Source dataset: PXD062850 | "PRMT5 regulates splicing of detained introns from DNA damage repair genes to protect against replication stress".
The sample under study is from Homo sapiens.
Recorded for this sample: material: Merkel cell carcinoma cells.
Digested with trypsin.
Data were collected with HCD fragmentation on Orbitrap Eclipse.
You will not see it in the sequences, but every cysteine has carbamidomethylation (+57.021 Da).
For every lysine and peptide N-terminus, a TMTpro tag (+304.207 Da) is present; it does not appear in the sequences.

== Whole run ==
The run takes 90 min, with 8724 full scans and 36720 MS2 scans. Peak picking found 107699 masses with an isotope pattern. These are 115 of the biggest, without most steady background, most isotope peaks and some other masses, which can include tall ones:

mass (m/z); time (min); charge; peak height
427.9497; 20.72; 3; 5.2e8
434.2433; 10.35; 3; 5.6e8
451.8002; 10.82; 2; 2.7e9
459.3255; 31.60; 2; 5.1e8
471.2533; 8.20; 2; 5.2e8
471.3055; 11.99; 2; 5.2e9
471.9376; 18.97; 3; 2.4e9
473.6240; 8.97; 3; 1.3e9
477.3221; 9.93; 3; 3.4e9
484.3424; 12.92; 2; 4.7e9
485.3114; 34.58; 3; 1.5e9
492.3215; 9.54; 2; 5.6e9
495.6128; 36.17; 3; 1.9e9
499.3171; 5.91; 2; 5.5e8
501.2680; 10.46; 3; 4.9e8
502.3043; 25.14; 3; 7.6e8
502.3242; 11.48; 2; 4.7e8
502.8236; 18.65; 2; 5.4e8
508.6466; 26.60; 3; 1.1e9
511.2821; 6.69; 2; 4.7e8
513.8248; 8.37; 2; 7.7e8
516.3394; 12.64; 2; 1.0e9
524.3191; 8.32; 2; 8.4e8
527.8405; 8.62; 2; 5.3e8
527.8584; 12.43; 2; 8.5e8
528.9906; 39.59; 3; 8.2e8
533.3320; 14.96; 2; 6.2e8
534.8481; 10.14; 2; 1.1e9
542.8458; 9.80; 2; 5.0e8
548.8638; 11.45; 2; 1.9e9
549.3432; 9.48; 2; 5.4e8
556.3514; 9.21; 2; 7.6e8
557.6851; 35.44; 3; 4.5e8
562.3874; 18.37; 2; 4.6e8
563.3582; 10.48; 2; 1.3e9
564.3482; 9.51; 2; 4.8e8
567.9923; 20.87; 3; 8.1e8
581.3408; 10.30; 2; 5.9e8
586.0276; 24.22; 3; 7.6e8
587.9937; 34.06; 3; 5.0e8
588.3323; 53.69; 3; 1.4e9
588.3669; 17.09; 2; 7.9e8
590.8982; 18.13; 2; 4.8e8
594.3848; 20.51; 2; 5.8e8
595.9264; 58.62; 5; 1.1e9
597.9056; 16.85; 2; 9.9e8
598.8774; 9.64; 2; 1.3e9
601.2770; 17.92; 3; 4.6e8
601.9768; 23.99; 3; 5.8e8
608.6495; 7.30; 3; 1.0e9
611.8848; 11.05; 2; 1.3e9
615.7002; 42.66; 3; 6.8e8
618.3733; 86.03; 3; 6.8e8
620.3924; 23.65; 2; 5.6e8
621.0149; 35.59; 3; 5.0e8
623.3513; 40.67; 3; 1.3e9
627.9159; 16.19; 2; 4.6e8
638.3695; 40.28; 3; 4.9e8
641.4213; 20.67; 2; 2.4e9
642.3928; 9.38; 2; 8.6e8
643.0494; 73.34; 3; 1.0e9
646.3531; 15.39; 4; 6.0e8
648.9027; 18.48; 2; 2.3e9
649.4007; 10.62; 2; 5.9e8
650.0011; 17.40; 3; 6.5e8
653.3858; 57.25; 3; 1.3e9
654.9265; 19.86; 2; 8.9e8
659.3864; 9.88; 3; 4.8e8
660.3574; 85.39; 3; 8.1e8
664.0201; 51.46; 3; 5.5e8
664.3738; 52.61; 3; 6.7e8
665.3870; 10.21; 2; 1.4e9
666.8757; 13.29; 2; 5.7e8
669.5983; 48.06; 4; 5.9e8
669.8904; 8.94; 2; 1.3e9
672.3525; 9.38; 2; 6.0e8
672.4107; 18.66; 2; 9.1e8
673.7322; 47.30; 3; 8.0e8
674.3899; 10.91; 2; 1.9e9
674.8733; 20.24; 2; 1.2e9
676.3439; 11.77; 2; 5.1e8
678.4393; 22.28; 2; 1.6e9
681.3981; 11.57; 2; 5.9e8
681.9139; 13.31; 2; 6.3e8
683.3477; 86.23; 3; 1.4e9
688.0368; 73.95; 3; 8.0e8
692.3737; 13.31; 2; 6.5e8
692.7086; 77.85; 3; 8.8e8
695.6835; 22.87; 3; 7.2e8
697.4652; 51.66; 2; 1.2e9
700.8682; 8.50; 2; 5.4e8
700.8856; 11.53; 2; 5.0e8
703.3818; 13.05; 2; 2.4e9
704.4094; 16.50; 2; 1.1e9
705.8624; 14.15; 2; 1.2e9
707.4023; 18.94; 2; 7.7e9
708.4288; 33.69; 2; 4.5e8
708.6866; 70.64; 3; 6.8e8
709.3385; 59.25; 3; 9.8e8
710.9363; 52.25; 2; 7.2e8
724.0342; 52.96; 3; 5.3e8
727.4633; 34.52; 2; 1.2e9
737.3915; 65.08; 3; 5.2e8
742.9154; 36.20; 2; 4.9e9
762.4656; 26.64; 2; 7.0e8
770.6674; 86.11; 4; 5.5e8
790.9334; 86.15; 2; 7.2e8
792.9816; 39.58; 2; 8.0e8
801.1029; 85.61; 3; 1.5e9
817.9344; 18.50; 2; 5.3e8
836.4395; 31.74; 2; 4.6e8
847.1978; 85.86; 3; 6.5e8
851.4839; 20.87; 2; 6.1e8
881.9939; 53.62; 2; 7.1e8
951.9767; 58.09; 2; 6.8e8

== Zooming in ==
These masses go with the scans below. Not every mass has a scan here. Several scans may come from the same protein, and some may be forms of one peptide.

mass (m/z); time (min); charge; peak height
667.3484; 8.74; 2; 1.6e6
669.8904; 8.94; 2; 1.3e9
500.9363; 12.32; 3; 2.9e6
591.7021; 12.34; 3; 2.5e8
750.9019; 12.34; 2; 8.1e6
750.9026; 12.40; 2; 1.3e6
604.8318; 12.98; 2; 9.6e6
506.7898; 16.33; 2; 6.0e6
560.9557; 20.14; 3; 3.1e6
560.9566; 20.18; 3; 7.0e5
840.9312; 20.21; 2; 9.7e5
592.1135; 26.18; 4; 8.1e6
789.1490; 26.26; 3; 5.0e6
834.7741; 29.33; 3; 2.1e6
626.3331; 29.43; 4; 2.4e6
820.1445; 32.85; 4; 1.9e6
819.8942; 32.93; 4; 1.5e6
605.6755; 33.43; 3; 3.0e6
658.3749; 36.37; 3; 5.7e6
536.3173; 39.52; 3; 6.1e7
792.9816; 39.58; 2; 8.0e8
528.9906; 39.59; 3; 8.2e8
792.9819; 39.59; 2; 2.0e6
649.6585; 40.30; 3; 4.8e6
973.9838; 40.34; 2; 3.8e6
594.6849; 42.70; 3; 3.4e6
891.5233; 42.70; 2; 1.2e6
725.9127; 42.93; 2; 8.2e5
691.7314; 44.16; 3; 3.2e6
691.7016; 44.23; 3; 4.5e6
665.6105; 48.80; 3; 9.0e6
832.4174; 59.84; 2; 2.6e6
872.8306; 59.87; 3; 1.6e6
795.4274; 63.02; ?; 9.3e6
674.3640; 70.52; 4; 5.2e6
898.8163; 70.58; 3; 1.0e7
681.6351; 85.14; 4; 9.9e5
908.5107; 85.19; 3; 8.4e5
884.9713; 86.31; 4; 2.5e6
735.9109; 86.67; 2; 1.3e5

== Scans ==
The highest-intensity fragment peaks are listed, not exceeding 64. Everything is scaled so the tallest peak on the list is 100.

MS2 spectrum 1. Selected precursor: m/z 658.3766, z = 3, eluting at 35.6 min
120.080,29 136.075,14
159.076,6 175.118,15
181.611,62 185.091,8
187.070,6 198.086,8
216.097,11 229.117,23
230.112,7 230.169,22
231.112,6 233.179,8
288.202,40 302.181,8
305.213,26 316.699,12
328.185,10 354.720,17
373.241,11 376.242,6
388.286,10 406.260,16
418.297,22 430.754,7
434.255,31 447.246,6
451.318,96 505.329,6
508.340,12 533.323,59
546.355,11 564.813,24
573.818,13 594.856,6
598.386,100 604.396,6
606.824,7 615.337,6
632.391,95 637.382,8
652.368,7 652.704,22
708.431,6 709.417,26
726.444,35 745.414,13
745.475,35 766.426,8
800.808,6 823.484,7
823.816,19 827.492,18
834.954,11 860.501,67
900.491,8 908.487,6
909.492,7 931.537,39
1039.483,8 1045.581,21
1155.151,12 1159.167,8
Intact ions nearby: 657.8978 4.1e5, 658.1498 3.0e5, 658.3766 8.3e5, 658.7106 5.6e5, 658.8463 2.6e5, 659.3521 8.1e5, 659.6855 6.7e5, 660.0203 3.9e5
Interpretation: EVVLDANTTQFK [high]
Protein: 1-phosphatidylinositol 4,5-bisphosphate phosphodiesterase beta-3 (PLCB3, Q01970)
Identified fragments: 120.08 immonium F, 159.08 int(DA-CO), 187.07 int(DA), 198.09 int(NT-H2O), 216.10 int(NT), 229.12 int(LD), 230.11 int(TQ), 305.21 cleaved tag, 328.19 int(VLD), 406.26 a1+, 434.26 b1+, 451.32 y1+, 505.33 a2+, 533.32 b2+, 598.39 y2+, 604.40 a3+, 632.39 b3+, 652.37 p-H2O+++, 652.70 p-NH3+++, 708.43 y3-H2O+, 709.42 y3-NH3+, 726.44 y3+, 745.48 b4+, 827.49 y4+, 860.50 b5+, 931.54 b6+, 1045.58 b7+

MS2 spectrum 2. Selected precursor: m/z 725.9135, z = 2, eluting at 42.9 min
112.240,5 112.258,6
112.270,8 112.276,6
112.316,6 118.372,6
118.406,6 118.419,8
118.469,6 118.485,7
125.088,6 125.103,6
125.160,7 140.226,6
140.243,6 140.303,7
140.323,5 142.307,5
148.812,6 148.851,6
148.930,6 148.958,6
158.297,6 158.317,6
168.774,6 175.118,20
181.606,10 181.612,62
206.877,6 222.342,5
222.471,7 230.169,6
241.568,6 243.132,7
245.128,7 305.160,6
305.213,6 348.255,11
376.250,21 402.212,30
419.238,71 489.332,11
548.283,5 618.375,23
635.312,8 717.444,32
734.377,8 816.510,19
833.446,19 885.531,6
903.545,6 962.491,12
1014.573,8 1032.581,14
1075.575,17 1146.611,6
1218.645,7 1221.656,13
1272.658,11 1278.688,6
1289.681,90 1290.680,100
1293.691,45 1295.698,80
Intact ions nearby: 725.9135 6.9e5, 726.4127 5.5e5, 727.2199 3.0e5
Interpretation: ALEVVSEPFR [high]
Protein: 26S proteasome non-ATPase regulatory subunit 2 (PSMD2, Q13200)
Identified fragments: 175.12 y1+, 305.16 y2-NH3+, 305.21 cleaved tag, 348.26 a1+, 376.25 b1+, 402.21 y3-NH3+, 419.24 y3+, 489.33 b2+, 548.28 y4+, 618.38 b3+, 635.31 y5+, 717.44 b4+, 734.38 y6+, 816.51 b5+, 833.45 y7+, 885.53 b6-H2O+, 903.55 b6+, 962.49 y8+, 1014.57 b7-H2O+, 1032.58 b7+, 1075.58 y9+

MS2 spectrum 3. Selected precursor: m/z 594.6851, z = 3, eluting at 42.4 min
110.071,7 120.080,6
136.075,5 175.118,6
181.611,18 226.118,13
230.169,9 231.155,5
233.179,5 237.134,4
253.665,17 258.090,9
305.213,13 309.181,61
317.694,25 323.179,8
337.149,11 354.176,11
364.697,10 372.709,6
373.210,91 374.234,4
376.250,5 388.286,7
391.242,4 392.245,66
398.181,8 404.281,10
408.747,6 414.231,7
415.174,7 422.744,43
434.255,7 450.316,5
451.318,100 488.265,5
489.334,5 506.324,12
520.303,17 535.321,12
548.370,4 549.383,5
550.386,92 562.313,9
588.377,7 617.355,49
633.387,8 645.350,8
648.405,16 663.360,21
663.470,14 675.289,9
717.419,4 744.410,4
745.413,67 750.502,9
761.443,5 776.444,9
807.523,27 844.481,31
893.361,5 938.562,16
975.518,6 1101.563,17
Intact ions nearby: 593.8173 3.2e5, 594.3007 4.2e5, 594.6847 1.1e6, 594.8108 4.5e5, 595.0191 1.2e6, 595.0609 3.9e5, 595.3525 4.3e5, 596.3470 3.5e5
Interpretation: SPQQVMGSLVK [high]
Protein: Nuclear prelamin A recognition factor (NARF, Q9UHQ1) (or a close relative)
Identified fragments: 226.12 int(PQ), 305.21 cleaved tag, 354.18 int(PQQ), 392.25 b1+, 451.32 y1+, 550.39 y2+, 617.36 b3+, 663.47 y3+, 717.42 a4+, 745.41 b4+, 750.50 y4+, 807.52 y5+, 844.48 b5+, 938.56 y6+, 975.52 b6+, 1101.56 b8-H2O+

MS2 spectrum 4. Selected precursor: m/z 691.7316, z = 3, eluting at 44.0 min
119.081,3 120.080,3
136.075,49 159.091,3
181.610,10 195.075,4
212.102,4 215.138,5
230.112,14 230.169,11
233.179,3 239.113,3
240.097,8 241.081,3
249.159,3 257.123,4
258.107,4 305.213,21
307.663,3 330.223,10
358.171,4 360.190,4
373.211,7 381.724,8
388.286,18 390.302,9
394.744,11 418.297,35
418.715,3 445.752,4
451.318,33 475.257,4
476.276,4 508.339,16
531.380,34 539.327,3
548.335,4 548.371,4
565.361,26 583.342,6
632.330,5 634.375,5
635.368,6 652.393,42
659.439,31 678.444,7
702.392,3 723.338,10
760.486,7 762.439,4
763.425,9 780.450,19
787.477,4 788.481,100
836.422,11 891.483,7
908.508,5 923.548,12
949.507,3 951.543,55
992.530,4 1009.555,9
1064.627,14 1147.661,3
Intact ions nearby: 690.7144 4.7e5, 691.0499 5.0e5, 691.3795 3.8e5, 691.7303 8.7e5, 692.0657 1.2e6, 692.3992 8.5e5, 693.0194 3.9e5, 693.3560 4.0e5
Interpretation: ILQEYITQQSNK [high]
Protein: AP-1 complex subunit mu-2 (AP1M2, Q9Y6Q5)
Identified fragments: 136.08 immonium Y, 212.10 int(TQ-H2O), 215.14 int(IT), 230.11 int(TQ), 240.10 int(QE-H2O), 257.12 int(QQ), 258.11 int(QE), 305.21 cleaved tag, 358.17 int(TQQ), 381.72 y4-H2O++, 390.30 a1+, 418.30 b1+, 445.75 y5-H2O++, 451.32 y1+, 531.38 b2+, 548.34 y2-NH3+, 565.36 y2+, 635.37 y3-NH3+, 652.39 y3+, 659.44 b3+, 760.49 a4+, 762.44 y4-H2O+, 763.43 y4-NH3+, 780.45 y4+, 788.48 b4+, 891.48 y5-NH3+, 908.51 y5+, 923.55 a5+, 951.54 b5+, 992.53 y6-NH3+, 1009.56 y6+, 1064.63 b6+, 1147.66 b7-H2O+
Further peaks fit a co-eluting peptide: GNSCILADEMGLGK [z=3] - 476.28 b2+, 508.34 y2+, 678.44 y4+, 723.34 b4+, 836.42 b5+, 949.51 b6+

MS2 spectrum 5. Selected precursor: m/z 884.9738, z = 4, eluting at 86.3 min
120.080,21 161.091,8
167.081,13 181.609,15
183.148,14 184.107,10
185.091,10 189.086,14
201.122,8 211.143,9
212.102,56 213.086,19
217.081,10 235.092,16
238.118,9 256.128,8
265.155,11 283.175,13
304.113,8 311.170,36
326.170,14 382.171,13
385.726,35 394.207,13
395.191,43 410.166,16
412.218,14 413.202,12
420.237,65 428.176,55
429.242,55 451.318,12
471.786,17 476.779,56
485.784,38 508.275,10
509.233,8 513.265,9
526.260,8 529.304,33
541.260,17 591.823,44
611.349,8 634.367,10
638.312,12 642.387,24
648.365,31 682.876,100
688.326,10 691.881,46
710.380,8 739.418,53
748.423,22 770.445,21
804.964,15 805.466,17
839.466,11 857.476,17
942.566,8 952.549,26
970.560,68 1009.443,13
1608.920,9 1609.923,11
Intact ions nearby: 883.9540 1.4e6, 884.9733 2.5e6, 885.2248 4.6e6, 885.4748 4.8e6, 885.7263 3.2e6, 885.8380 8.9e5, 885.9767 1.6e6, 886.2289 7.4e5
Interpretation: SHIQSLPDLSLLPNVTGGLAPLPSAGDLFSTD [fairly high]
Protein: Regulation of nuclear pre-mRNA domain-containing protein 1B (RPRD1B, Q9NQG5)
Identified fragments: 120.08 immonium F, 161.09 int(ST-CO), 167.08 int(PS-H2O), 183.15 int(LP-CO), 184.11 int(PN-CO), 185.09 int(PS), 189.09 int(ST), 201.12 int(SL), 211.14 int(LP), 212.10 int(PN), 213.09 int(PD), 217.08 y2-H2O+, 235.09 y2+, 238.12 int(PSA-H2O), 256.13 int(PSA), 265.16 b2++, 304.11 y3-H2O+, 311.17 int(PNV), 326.17 int(LPD), 385.73 b4++, 412.22 int(PNVT), 413.20 int(SLPD), 420.24 b5-H2O++, 428.18 int(PSAGD), 429.24 b5++, 476.78 b6-H2O++, 485.78 b6++, 526.26 int(PNVTGG), 529.30 b2+, 541.26 int(PSAGDL), 591.82 b8++, 642.39 b3+, 648.37 b9++, 682.88 b10-H2O++, 691.88 b10++, 739.42 b11-H2O++, 748.42 b11++, 770.45 b4+, 804.96 b12++, 805.47 b12++ isotope, 839.47 b5-H2O+, 857.48 b5+, 942.57 a6+, 952.55 b6-H2O+, 970.56 b6+, 1009.44 y10+, 1608.92 b12+, 1609.92 b12+ isotope

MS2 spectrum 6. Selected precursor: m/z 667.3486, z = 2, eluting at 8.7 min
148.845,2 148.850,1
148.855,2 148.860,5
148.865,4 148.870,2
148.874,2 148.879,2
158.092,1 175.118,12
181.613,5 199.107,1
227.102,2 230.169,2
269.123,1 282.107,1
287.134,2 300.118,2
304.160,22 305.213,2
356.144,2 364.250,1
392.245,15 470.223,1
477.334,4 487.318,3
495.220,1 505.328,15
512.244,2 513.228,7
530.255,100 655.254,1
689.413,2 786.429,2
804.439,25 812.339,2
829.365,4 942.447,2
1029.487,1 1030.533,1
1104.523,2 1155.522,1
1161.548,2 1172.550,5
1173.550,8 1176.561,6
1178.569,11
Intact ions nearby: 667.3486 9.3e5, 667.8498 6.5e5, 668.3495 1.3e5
Interpretation: SIPSDPEER [high]
Protein: Chromodomain-helicase-DNA-binding protein 1 (CHD1, O14646)
Identified fragments: 158.09 y1-NH3+, 175.12 y1+, 199.11 int(PE-CO), 227.10 int(PE), 282.11 int(PSD-H2O), 287.13 y2-NH3+, 300.12 int(PSD), 304.16 y2+, 305.21 cleaved tag, 356.14 int(PEE), 364.25 a1+, 392.25 b1+, 477.33 a2+, 487.32 b2-H2O+, 505.33 b2+, 512.24 y4-H2O+, 513.23 y4-NH3+, 530.26 y4+, 655.25 int(PSDPEE), 689.41 b4+, 786.43 b5-H2O+, 804.44 b5+, 812.34 y7-NH3+, 829.37 y7+, 942.45 y8+, 1030.53 b7+

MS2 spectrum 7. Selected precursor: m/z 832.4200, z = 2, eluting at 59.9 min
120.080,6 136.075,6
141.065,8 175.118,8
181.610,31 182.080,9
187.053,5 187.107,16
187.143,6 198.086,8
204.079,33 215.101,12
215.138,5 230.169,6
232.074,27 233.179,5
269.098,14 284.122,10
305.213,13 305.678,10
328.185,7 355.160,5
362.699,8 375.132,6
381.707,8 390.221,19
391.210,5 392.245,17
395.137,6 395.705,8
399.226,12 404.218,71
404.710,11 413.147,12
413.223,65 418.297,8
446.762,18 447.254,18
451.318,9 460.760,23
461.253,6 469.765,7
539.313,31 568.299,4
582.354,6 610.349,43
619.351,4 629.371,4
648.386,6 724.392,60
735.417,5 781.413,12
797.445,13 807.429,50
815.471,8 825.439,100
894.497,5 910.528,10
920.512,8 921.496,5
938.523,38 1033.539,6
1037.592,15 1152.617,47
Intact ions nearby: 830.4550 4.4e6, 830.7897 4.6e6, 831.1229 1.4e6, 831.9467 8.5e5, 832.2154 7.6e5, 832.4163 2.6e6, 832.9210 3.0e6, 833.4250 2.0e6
Interpretation: SFANTLVDVCAY [high]
Protein: 26S proteasome non-ATPase regulatory subunit 2 (PSMD2, Q13200)
Identified fragments: 120.08 immonium F, 136.08 immonium Y, 182.08 y1+, 187.11 int(VD-CO), 187.14 int(TL-CO), 204.08 int(CA-CO), 215.10 int(VD), 215.14 int(TL), 232.07 int(CA), 305.21 cleaved tag, 328.19 int(LVD), 375.13 int(DVC), 392.25 b1+, 395.14 y3-H2O+, 413.15 y3+, 539.31 b2+, 582.35 a3+, 610.35 b3+, 724.39 b4+, 797.45 a5+, 807.43 b5-H2O+, 825.44 b5+, 910.53 a6+, 920.51 b6-H2O+, 921.50 b6-NH3+, 938.52 b6+, 1037.59 b7+, 1152.62 b8+

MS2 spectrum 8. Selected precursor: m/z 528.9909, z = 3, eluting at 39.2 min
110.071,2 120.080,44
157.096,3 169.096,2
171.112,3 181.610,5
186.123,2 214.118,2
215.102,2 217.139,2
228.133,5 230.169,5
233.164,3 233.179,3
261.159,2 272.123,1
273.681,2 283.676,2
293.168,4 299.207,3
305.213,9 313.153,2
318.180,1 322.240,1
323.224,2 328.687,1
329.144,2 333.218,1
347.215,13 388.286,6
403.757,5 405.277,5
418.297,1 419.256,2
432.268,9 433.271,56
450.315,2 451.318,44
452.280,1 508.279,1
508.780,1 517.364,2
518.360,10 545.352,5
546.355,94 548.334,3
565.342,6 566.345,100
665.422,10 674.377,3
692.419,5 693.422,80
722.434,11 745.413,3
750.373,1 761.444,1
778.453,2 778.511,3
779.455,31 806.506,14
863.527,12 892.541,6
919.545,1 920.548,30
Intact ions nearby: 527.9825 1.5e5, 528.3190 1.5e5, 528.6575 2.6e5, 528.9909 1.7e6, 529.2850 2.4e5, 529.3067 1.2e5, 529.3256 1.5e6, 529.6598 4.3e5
Interpretation: QIFLGGVDK [high]
Protein: ADP/ATP translocase 2 (SLC25A5, P05141) (or a close relative)
Identified fragments: 120.08 immonium F, 157.10 int(GV), 171.11 int(LG), 214.12 int(GGV), 215.10 int(VD), 228.13 int(LGG), 233.16 int(IF-CO), 261.16 int(IF), 272.12 int(GVD), 283.68 y2++, 305.21 cleaved tag, 318.18 int(FLG), 329.14 int(GGVD), 405.28 a1+, 433.27 b1+, 451.32 y1+, 518.36 a2+, 546.36 b2+, 548.33 y2-H2O+, 566.35 y2+, 693.42 b3+, 722.43 y4+, 761.44 y5-H2O+, 778.51 a4+, 779.46 y5+, 806.51 b4+, 863.53 b5+, 892.54 y6+, 920.55 b6+

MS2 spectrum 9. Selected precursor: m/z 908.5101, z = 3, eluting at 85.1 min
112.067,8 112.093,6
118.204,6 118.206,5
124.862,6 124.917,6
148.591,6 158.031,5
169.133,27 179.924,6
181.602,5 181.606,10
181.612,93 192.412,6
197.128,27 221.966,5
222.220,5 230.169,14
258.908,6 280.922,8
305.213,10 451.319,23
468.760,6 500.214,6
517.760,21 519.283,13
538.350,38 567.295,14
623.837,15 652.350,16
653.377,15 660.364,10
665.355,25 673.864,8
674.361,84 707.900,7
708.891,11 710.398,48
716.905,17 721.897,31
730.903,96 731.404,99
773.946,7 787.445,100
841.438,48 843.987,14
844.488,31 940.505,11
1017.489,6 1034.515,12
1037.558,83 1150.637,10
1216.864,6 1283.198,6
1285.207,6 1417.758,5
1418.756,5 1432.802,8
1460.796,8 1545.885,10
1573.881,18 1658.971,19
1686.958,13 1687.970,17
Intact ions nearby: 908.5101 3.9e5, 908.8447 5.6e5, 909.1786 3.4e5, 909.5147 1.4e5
Interpretation: AGSNREDVLTLLLPVMGDSK [high]
Protein: 26S proteasome non-ATPase regulatory subunit 2 (PSMD2, Q13200)
Identified fragments: 169.13 int(PV-CO), 197.13 int(PV), 305.21 cleaved tag, 451.32 y1+, 500.21 int(PVMGD), 517.76 b7++, 519.28 y7++, 538.35 y2+, 567.30 b8++, 623.84 b9++, 653.38 y3+, 665.36 b10-H2O++, 674.36 b10++, 710.40 y4+, 721.90 b11-H2O++, 730.90 b11++, 731.40 b11++ isotope, 787.45 b12++, 841.44 y5+, 843.99 b13++, 940.51 y6+, 1017.49 b7-NH3+, 1034.52 b7+, 1037.56 y7+, 1150.64 y8+, 1432.80 a11+, 1460.80 b11+, 1545.89 a12+, 1573.88 b12+, 1658.97 a13+, 1686.96 b13+, 1687.97 b13+ isotope

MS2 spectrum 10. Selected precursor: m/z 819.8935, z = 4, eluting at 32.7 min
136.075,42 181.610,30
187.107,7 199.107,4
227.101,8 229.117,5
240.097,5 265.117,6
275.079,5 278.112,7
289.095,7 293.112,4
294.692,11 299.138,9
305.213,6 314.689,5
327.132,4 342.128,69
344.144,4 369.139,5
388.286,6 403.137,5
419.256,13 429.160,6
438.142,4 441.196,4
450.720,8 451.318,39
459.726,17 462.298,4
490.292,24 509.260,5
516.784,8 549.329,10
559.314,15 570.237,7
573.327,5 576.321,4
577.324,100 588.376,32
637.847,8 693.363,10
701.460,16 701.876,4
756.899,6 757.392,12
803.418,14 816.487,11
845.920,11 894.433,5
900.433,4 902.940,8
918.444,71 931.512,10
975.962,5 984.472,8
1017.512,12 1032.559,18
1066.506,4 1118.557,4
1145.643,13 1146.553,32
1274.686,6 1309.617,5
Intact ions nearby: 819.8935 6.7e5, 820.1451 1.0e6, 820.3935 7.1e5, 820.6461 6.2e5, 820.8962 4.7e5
Interpretation: NASPEDVEYYNCQQELTDDLHK [high]
Protein: Chromodomain-helicase-DNA-binding protein 1 (CHD1, O14646)
Identified fragments: 136.08 immonium Y, 199.11 int(PE-CO), 227.10 int(PE), 229.12 int(VE), 265.12 int(EY-CO), 275.08 int(NC), 278.11 int(YN), 289.10 int(CQ), 293.11 int(EY), 294.69 y2++, 299.14 int(YY-CO), 305.21 cleaved tag, 327.13 int(YY), 342.13 int(PED), 344.14 int(EDV), 403.14 int(NCQ), 419.26 b1+, 429.16 int(SPED), 438.14 int(YNC), 441.20 int(PEDV), 451.32 y1+, 462.30 a2+, 490.29 b2+, 516.78 y6++, 549.33 a3+, 559.31 b3-H2O+, 570.24 int(PEDVE), 573.33 y7++, 577.32 b3+, 588.38 y2+, 637.85 y8++, 693.36 y9-NH3++, 701.46 y3+, 701.88 y9++, 756.90 y10-H2O++, 757.39 y10-NH3++, 803.42 b5+, 816.49 y4+, 845.92 y11++, 894.43 y12-NH3++, 900.43 b6-H2O+, 902.94 y12++, 918.44 b6+, 931.51 y5+, 975.96 y13-NH3++, 984.47 y13++, 1017.51 b7+, 1032.56 y6+, 1118.56 a8+, 1145.64 y7+, 1146.55 b8+, 1274.69 y8+, 1309.62 b9+

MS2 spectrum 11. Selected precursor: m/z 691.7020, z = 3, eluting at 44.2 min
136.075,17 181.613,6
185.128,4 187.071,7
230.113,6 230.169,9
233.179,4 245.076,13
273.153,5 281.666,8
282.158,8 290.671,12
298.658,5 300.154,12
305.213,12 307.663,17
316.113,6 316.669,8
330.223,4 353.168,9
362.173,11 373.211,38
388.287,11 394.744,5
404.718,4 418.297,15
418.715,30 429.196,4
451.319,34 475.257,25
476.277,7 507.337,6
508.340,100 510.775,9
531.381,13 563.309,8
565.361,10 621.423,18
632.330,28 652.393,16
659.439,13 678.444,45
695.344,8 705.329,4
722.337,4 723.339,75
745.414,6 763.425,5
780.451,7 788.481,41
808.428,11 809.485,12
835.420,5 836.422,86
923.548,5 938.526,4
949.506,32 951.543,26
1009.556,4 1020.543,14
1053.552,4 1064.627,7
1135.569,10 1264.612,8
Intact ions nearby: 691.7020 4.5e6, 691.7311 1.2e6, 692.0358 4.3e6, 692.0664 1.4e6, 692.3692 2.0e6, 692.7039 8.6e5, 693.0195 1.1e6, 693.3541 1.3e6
Interpretation: GNSCILADEMGLGK [high]
Protein: Chromodomain-helicase-DNA-binding protein 1 (CHD1, O14646)
Identified fragments: 185.13 int(LA), 187.07 int(AD), 245.08 int(DE), 300.15 int(LAD), 305.21 cleaved tag, 316.11 int(ADE), 429.20 int(LADE), 451.32 y1+, 476.28 b2+, 508.34 y2+, 563.31 b3+, 621.42 y3+, 678.44 y4+, 695.34 a4+, 705.33 b4-H2O+, 723.34 b4+, 808.43 a5+, 809.49 y5+, 836.42 b5+, 938.53 y6+, 949.51 b6+, 1020.54 b7+, 1053.55 y7+, 1135.57 b8+, 1264.61 b9+
Further peaks fit a co-eluting peptide: ILQEYITQQSNK [z=3] - 531.38 b2+, 565.36 y2+, 652.39 y3+, 659.44 b3+, 780.45 y4+, 788.48 b4+, 951.54 b5+, 1009.56 y6+, 1064.63 b6+

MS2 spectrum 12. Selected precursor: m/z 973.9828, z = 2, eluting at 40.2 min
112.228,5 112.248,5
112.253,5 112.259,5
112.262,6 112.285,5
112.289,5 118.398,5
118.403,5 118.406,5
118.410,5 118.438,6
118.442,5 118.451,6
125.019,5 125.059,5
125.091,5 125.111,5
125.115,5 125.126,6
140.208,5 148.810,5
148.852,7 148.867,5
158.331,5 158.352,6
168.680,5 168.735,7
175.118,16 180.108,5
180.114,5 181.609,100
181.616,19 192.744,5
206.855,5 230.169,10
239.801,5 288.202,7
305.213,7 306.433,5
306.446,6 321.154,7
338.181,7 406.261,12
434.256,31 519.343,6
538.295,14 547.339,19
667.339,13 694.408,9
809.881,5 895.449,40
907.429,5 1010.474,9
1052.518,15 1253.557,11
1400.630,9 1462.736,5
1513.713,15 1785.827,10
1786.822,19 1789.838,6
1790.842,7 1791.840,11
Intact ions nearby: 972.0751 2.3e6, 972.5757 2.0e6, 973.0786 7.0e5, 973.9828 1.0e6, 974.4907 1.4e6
Interpretation: ELFNEDVEEVTYR [high]
Protein: Nuclear prelamin A recognition factor (NARF, Q9UHQ1)
Identified fragments: 175.12 y1+, 305.21 cleaved tag, 321.15 y2-NH3+, 338.18 y2+, 406.26 a1+, 434.26 b1+, 519.34 a2+, 538.30 y4+, 547.34 b2+, 667.34 y5+, 694.41 b3+, 895.45 y7+, 1010.47 y8+, 1052.52 b6+, 1253.56 y10+, 1400.63 y11+, 1513.71 y12+

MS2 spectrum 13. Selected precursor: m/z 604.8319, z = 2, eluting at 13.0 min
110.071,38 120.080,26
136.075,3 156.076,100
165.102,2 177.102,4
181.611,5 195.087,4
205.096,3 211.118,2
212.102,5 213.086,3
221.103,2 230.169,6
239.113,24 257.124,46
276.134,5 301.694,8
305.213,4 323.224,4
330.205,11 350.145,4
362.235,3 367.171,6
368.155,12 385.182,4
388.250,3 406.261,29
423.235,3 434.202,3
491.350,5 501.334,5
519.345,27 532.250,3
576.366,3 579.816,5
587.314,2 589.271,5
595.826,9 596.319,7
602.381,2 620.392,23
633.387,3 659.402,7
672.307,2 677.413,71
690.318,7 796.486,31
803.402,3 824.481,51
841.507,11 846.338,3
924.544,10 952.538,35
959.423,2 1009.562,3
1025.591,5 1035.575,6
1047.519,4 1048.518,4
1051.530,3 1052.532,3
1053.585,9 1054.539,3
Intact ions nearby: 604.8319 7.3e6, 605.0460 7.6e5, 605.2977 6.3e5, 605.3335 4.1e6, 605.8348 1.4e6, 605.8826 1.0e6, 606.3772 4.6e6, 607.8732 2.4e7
Interpretation: TITGFQTH [high]
Protein: 26S proteasome non-ATPase regulatory subunit 2 (PSMD2, Q13200)
Identified fragments: 110.07 immonium H, 120.08 immonium F, 156.08 y1+, 177.10 int(GF-CO), 205.10 int(GF), 239.11 y2-H2O+, 257.12 y2+, 276.13 int(FQ), 305.21 cleaved tag, 367.17 y3-H2O+, 368.16 y3-NH3+, 385.18 y3+, 406.26 b1+, 434.20 int(TGFQ), 491.35 a2+, 501.33 b2-H2O+, 519.35 b2+, 532.25 y4+, 589.27 y5+, 595.83 p-H2O++, 596.32 p-NH3++, 602.38 b3-H2O+, 620.39 b3+, 659.40 b4-H2O+, 672.31 y6-H2O+, 677.41 b4+, 690.32 y6+, 796.49 a5+, 803.40 y7+, 824.48 b5+, 924.54 a6+, 952.54 b6+, 1025.59 a7+, 1035.58 b7-H2O+, 1053.59 b7+

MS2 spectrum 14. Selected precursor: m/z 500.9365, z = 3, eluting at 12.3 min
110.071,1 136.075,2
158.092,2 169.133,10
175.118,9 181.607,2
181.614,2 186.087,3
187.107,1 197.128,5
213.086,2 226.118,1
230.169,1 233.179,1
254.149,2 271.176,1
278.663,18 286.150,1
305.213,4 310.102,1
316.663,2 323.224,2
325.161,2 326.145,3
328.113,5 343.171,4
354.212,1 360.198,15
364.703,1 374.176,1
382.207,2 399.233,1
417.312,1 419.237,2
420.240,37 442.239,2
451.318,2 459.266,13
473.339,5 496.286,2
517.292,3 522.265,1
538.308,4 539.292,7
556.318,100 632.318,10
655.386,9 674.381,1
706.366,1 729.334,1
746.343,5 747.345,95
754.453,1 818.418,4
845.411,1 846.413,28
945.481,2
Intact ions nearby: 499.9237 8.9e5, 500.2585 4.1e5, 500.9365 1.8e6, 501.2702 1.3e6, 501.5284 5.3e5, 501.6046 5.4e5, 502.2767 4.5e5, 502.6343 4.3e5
Interpretation: DPDDVVPVGQR [high]
Protein: Integral membrane protein 2B (ITM2B, Q9Y287)
Identified fragments: 158.09 y1-NH3+, 169.13 int(VP-CO), 175.12 y1+, 186.09 int(GQ), 197.13 int(VP), 213.09 int(PD), 254.15 int(PVG), 278.66 y5++, 286.15 y2-NH3+, 305.21 cleaved tag, 328.11 int(PDD), 343.17 y3-NH3+, 360.20 y3+, 382.21 int(PVGQ), 420.24 b1+, 442.24 y4-NH3+, 459.27 y4+, 517.29 b2+, 539.29 y5-NH3+, 556.32 y5+, 632.32 b3+, 655.39 y6+, 729.33 b4-H2O+, 747.35 b4+, 754.45 y7+, 818.42 a5+, 846.41 b5+, 945.48 b6+

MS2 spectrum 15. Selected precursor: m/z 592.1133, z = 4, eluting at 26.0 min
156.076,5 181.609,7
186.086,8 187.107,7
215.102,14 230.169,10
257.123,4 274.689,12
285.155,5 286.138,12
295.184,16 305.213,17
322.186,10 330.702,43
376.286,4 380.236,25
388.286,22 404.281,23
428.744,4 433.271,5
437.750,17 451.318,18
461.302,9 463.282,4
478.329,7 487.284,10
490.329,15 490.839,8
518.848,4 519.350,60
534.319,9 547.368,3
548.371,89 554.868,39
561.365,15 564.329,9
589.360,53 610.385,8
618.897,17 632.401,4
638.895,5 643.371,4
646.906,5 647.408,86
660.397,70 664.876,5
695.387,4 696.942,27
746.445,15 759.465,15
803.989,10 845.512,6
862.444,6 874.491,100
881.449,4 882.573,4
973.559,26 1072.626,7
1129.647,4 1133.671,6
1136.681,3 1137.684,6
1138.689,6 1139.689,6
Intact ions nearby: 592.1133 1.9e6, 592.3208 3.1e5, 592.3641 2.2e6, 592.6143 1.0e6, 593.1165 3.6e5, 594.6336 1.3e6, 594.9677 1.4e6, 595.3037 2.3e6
Interpretation: VGQAVDVVGQAGKPK [high]
Protein: 26S proteasome non-ATPase regulatory subunit 2 (PSMD2, Q13200)
Identified fragments: 186.09 int(GQ), 187.11 int(VD-CO), 215.10 int(VD), 257.12 int(GQA), 274.69 y2++, 285.16 int(VGQ), 286.14 int(AVD), 305.21 cleaved tag, 376.29 a1+, 404.28 b1+, 451.32 y1+, 461.30 b2+, 490.33 int(GK), 490.84 y3++, 519.35 y4++, 548.37 y2+, 554.87 y5++, 561.37 a3+, 589.36 b3+, 610.39 y6-NH3++, 618.90 y6++, 632.40 a4+, 638.90 y7-NH3++, 643.37 b4-NH3+, 647.41 y7++, 660.40 b4+, 696.94 y8++, 759.47 b5+, 803.99 y10++, 874.49 b6+, 973.56 b7+, 1072.63 b8+, 1129.65 b9+

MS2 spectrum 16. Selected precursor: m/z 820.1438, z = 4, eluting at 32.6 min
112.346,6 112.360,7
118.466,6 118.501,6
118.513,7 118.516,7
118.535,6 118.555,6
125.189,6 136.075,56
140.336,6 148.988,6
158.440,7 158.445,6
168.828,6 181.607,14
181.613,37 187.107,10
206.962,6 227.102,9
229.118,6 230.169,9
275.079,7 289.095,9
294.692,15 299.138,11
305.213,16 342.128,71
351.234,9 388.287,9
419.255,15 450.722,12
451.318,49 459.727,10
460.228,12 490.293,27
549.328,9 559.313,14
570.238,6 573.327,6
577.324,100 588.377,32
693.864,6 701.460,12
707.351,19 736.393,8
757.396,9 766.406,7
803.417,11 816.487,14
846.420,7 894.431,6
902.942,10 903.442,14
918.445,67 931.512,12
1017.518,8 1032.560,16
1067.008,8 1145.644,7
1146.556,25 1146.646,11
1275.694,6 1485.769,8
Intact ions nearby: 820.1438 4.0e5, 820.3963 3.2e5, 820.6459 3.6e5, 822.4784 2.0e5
Interpretation: NASPEDVEYYNCQQELTDDLHK isolated at M+1 [fairly high]
Protein: Chromodomain-helicase-DNA-binding protein 1 (CHD1, O14646)
Identified fragments: 136.08 immonium Y, 227.10 int(PE), 229.12 int(VE), 275.08 int(NC), 289.10 int(CQ), 294.69 y2++, 305.21 cleaved tag, 342.13 int(PED), 351.23 y3++, 419.26 b1+, 451.32 y1+, 490.29 b2+, 549.33 a3+, 559.31 b3-H2O+, 570.24 int(PEDVE), 573.33 y7++, 577.32 b3+, 588.38 y2+, 701.46 y3+, 757.40 y10-NH3++, 803.42 b5+, 816.49 y4+, 894.43 y12-NH3++, 902.94 y12++, 903.44 y12++ isotope, 918.45 b6+, 931.51 y5+, 1017.52 b7+, 1032.56 y6+, 1145.64 y7+, 1146.56 b8+, 1146.65 y7+ isotope

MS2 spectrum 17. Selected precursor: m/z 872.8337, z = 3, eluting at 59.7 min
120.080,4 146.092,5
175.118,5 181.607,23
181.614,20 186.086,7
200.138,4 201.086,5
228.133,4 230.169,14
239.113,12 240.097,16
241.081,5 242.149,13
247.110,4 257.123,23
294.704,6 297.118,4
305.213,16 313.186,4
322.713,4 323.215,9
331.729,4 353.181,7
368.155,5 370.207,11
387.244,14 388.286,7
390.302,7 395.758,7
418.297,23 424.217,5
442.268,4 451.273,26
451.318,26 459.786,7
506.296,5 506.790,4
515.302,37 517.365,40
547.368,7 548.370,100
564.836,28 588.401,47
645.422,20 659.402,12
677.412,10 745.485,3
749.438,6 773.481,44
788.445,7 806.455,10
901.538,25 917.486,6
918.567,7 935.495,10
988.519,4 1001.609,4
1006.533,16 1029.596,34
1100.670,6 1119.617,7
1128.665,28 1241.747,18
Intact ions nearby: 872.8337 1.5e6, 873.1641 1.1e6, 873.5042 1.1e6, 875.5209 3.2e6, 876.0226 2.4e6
Interpretation: LVAGQQQVLQQLAEEEPK [high]
Protein: 1-phosphatidylinositol 4,5-bisphosphate phosphodiesterase beta-3 (PLCB3, Q01970)
Identified fragments: 186.09 int(GQ), 200.14 int(QV-CO), 201.09 int(AE), 228.13 int(QV), 242.15 int(LQ), 257.12 int(QQ), 305.21 cleaved tag, 313.19 int(QLA), 370.21 int(LQQ), 390.30 a1+, 418.30 b1+, 451.32 y1+, 517.37 b2+, 548.37 y2+, 588.40 b3+, 645.42 b4+, 659.40 y3-H2O+, 677.41 y3+, 745.49 a5+, 773.48 b5+, 788.45 y4-H2O+, 806.46 y4+, 901.54 b6+, 917.49 y5-H2O+, 935.50 y5+, 988.52 y6-H2O+, 1006.53 y6+, 1029.60 b7+, 1100.67 a8+, 1119.62 y7+, 1128.67 b8+, 1241.75 b9+

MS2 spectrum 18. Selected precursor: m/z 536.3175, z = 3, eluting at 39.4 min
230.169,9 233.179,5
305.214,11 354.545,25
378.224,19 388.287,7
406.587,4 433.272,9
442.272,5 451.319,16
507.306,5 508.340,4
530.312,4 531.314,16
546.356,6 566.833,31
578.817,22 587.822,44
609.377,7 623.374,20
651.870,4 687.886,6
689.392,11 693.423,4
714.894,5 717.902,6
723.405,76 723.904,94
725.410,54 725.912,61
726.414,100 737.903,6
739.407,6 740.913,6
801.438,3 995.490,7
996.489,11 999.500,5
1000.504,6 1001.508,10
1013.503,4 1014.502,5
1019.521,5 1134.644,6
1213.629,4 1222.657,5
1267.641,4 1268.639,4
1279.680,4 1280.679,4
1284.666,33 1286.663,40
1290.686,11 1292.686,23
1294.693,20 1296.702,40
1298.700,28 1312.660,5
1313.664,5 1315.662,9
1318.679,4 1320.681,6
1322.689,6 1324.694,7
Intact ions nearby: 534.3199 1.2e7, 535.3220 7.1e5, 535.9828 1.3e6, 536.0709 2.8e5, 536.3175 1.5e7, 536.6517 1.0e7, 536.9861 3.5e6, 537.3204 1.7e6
Interpretation: QIFLGGVDK with a sodium ion in place of a proton (+21.982 Da) (unlocalised) [very low]
Protein: ADP/ATP translocase 2 (SLC25A5, P05141) (or a close relative), if the peptide is right
Identified fragments: 305.21 cleaved tag, 433.27 b1+, 451.32 y1+, 530.31 p-H2O+++, 546.36 b2+, 693.42 b3+, 801.44 y5+

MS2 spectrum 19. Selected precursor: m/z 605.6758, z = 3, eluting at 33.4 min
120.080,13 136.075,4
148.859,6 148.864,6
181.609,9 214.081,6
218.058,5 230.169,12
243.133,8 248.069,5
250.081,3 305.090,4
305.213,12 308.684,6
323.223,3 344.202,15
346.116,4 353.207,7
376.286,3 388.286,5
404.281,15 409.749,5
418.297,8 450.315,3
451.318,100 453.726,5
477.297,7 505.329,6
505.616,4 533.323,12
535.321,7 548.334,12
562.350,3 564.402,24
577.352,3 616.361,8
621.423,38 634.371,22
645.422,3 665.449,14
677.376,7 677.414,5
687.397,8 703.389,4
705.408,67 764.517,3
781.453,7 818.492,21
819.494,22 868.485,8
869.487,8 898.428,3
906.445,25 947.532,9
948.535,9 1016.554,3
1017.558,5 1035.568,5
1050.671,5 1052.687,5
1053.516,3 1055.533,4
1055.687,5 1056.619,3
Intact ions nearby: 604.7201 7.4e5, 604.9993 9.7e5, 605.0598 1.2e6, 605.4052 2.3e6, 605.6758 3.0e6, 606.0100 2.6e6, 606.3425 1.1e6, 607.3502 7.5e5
Interpretation: VETALESCGLK [high]
Protein: 1-phosphatidylinositol 4,5-bisphosphate phosphodiesterase beta-3 (PLCB3, Q01970)
Identified fragments: 218.06 int(CG), 243.13 int(LE), 248.07 int(SC), 305.09 int(SCG), 305.21 cleaved tag, 376.29 a1+, 404.28 b1+, 451.32 y1+, 505.33 a2+, 533.32 b2+, 564.40 y2+, 616.36 b3-H2O+, 621.42 y3+, 634.37 b3+, 677.41 a4+, 687.40 b4-H2O+, 705.41 b4+, 781.45 y4+, 818.49 b5+, 819.49 b5+ isotope, 868.49 y5+, 869.49 y5+ isotope, 947.53 b6+, 948.54 b6+ isotope, 1016.55 b7-H2O+
Further peaks fit a co-eluting peptide: TAAENDFVTLK [z=3] - 477.30 b2+, 548.33 b3+, 665.45 y3+, 677.38 b4+, 764.52 y4+, 906.45 b6+, 1053.52 b7+

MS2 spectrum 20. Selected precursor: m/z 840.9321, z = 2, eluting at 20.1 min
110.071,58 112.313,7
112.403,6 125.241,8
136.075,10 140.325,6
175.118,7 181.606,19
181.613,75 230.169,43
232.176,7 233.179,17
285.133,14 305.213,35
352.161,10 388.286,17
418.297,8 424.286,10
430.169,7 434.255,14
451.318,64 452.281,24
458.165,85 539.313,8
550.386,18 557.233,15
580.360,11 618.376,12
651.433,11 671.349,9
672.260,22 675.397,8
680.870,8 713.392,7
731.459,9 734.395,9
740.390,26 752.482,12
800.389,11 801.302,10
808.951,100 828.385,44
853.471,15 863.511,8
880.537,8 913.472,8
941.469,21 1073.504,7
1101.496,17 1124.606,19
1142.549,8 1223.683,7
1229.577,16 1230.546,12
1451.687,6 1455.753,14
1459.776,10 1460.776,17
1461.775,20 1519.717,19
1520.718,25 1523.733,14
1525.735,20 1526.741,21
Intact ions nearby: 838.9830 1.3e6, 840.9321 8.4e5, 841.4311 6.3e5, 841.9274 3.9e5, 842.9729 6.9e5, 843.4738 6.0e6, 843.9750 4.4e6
Interpretation: FSCEICEK [high]
Protein: Zinc finger protein 652 (ZNF652, Q9Y2D9) (or a close relative)
Identified fragments: 305.21 cleaved tag, 424.29 a1+, 451.32 y1+, 452.28 b1+, 539.31 b2+, 580.36 y2+, 671.35 a3+, 740.39 y3+, 800.39 a4+, 828.39 b4+, 853.47 y4+, 913.47 a5+, 941.47 b5+, 1073.50 a6+, 1101.50 b6+, 1142.55 y6+, 1229.58 y7+, 1230.55 b7+

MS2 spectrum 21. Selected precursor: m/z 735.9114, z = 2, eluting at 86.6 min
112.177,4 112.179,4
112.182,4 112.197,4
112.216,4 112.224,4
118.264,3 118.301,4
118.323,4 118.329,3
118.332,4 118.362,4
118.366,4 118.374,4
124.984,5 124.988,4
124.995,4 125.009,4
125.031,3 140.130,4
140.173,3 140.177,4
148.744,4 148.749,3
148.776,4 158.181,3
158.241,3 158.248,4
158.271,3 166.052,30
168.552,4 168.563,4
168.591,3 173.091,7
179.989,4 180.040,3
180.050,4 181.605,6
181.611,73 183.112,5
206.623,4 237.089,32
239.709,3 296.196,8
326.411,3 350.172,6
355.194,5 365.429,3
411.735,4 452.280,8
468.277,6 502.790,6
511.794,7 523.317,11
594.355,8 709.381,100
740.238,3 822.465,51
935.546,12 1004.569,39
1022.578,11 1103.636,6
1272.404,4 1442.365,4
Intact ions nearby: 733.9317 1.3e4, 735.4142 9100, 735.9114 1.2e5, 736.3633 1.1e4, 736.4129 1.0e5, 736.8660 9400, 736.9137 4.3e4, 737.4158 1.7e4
Interpretation: FAADIISVLAM(+15.99) [high]
Protein: 26S proteasome non-ATPase regulatory subunit 2 (PSMD2, Q13200)
Identified fragments: 166.05 y1+, 173.09 y2-CH4SO+, 237.09 y2+, 350.17 y3+, 452.28 b1+, 523.32 b2+, 594.36 b3+, 709.38 b4+, 822.47 b5+, 935.55 b6+, 1004.57 b7-H2O+, 1022.58 b7+, 1103.64 b8-H2O+

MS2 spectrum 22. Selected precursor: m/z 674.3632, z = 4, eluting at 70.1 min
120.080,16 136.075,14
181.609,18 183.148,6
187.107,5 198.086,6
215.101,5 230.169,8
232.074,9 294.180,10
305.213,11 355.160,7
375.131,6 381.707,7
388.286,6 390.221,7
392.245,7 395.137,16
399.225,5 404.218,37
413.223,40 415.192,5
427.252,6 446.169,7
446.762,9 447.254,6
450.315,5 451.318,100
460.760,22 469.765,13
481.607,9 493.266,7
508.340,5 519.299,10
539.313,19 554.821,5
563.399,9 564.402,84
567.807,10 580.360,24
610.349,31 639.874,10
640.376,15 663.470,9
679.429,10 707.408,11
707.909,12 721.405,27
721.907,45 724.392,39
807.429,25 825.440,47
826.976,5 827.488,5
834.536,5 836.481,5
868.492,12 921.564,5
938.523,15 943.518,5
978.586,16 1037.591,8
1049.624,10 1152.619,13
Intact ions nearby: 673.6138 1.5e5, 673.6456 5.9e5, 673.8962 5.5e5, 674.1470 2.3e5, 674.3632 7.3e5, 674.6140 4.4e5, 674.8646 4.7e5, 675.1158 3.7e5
Relative to scan 7, this peptide measures about 1030.60 Da heavier. The peaks in common include scan 7's b1+, b2+, b3+, b4+, b5+, b6+, b7+ and b8+.
Interpretation: SFANTLVDVCAYAGSGNVLK [high]
Protein: 26S proteasome non-ATPase regulatory subunit 2 (PSMD2, Q13200)
Identified fragments: 120.08 immonium F, 136.08 immonium Y, 187.11 int(VD-CO), 215.10 int(VD), 232.07 int(CA), 305.21 cleaved tag, 375.13 int(DVC), 392.25 b1+, 395.14 int(CAY), 427.25 int(LVDV), 446.17 int(DVCA), 451.32 y1+, 539.31 b2+, 564.40 y2+, 610.35 b3+, 663.47 y3+, 724.39 b4+, 807.43 b5-H2O+, 825.44 b5+, 834.54 y5+, 921.56 y6+, 938.52 b6+, 978.59 y7+, 1037.59 b7+, 1049.62 y8+, 1152.62 b8+

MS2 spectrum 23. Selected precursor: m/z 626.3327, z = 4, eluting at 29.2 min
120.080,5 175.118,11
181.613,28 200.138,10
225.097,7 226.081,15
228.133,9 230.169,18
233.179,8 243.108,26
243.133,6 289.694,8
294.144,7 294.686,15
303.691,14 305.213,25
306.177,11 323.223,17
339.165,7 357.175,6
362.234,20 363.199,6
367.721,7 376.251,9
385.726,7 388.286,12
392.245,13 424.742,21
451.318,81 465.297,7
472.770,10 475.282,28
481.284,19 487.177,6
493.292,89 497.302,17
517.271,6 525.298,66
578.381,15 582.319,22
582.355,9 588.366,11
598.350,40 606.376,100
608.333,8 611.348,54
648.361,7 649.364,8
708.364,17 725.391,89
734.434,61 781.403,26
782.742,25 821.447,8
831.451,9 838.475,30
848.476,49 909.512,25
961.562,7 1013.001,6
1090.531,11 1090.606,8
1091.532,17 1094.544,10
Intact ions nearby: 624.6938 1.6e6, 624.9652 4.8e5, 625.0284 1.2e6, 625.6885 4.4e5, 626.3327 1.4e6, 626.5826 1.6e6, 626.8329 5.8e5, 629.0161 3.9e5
Interpretation: STIQNLESSSNQALNCK [high]
Protein: Intron Large complex component GCFC2 (GCFC2, P16383)
Identified fragments: 200.14 int(NL-CO), 228.13 int(NL), 243.11 int(QN), 243.13 int(LE), 305.21 cleaved tag, 306.18 y2++, 339.17 int(NLE-H2O), 357.18 int(NLE), 363.20 y3++, 392.25 b1+, 451.32 y1+, 465.30 a2+, 475.28 b2-H2O+, 493.29 b2+, 578.38 a3+, 588.37 b3-H2O+, 606.38 b3+, 611.35 y2+, 708.36 y3-NH3+, 725.39 y3+, 734.43 b4+, 821.45 y4-NH3+, 831.45 b5-NH3+, 838.48 y4+, 848.48 b5+, 909.51 y5+, 961.56 b6+, 1090.61 b7+

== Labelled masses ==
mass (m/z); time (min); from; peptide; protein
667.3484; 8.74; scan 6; SIPSDPEER; CHD1
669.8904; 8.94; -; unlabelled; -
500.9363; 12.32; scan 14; DPDDVVPVGQR; ITM2B
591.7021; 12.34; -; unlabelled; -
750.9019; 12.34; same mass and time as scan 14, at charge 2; DPDDVVPVGQR; ITM2B
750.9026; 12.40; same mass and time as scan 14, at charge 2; DPDDVVPVGQR; ITM2B
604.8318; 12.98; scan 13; TITGFQTH; PSMD2
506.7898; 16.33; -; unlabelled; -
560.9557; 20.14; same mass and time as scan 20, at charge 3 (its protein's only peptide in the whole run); FSCEICEK; ZNF652 (or a close relative) (rests on one peptide)
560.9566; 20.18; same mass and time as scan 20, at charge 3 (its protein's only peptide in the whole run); FSCEICEK; ZNF652 (or a close relative) (rests on one peptide)
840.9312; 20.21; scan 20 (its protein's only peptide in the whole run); FSCEICEK; ZNF652 (or a close relative) (rests on one peptide)
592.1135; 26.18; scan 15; VGQAVDVVGQAGKPK; PSMD2
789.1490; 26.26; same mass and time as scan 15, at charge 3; VGQAVDVVGQAGKPK; PSMD2
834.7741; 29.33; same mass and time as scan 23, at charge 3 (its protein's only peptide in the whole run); STIQNLESSSNQALNCK; GCFC2 (rests on one peptide)
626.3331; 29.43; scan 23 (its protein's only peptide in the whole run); STIQNLESSSNQALNCK; GCFC2 (rests on one peptide)
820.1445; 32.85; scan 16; NASPEDVEYYNCQQELTDDLHK isolated at M+1; CHD1
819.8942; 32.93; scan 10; NASPEDVEYYNCQQELTDDLHK; CHD1
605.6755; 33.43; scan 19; VETALESCGLK; PLCB3
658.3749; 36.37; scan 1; EVVLDANTTQFK; PLCB3
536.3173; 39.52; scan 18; QIFLGGVDK and a sodium ion in place of a proton (+21.982 Da), position not fixed by the fragments (only a guess); SLC25A5 (or a close relative), if the peptide is right
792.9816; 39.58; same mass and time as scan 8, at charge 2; QIFLGGVDK; SLC25A5 (or a close relative)
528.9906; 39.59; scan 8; QIFLGGVDK; SLC25A5 (or a close relative)
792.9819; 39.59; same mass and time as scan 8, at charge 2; QIFLGGVDK; SLC25A5 (or a close relative)
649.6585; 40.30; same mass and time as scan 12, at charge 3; ELFNEDVEEVTYR; NARF
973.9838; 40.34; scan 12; ELFNEDVEEVTYR; NARF
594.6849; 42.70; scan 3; SPQQVMGSLVK; NARF (or a close relative)
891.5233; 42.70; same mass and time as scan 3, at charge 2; SPQQVMGSLVK; NARF (or a close relative)
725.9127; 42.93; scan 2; ALEVVSEPFR; PSMD2
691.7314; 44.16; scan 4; ILQEYITQQSNK; AP1M2
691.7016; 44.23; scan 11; GNSCILADEMGLGK; CHD1
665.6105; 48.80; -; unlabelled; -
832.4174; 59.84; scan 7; SFANTLVDVCAY; PSMD2
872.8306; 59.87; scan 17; LVAGQQQVLQQLAEEEPK; PLCB3
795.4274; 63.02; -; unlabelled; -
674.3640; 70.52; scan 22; SFANTLVDVCAYAGSGNVLK; PSMD2
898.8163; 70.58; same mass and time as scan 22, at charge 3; SFANTLVDVCAYAGSGNVLK; PSMD2
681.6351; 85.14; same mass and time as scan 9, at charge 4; AGSNREDVLTLLLPVMGDSK; PSMD2
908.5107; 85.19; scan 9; AGSNREDVLTLLLPVMGDSK; PSMD2
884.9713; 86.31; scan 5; SHIQSLPDLSLLPNVTGGLAPLPSAGDLFSTD; RPRD1B
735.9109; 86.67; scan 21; FAADIISVLAM(+15.99); PSMD2

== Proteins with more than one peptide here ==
- Scans 1, 17 and 19: 3 peptides of 1-phosphatidylinositol 4,5-bisphosphate phosphodiesterase beta-3 (PLCB3, Q01970). These scans cover residues 186-196, 1070-1081 and 1150-1167 of its 1234 residues.
- Scans 2, 7, 9, 13, 15, 21 and 22: 7 peptides of 26S proteasome non-ATPase regulatory subunit 2 (PSMD2, Q13200). These scans cover residues 121-131, 490-509, 579-608 and 846-868 of its 908 residues.
- Scans 3 and 12: 2 peptides of Nuclear prelamin A recognition factor (NARF, Q9UHQ1). These scans cover residues 196-206 and 309-321 of its 456 residues. 1 of the peptides could also come from a close relative.
- Scans 6, 10, 11 and 16: 3 peptides of Chromodomain-helicase-DNA-binding protein 1 (CHD1, O14646). These scans cover residues 365-386, 499-512 and 1227-1235 of its 1710 residues.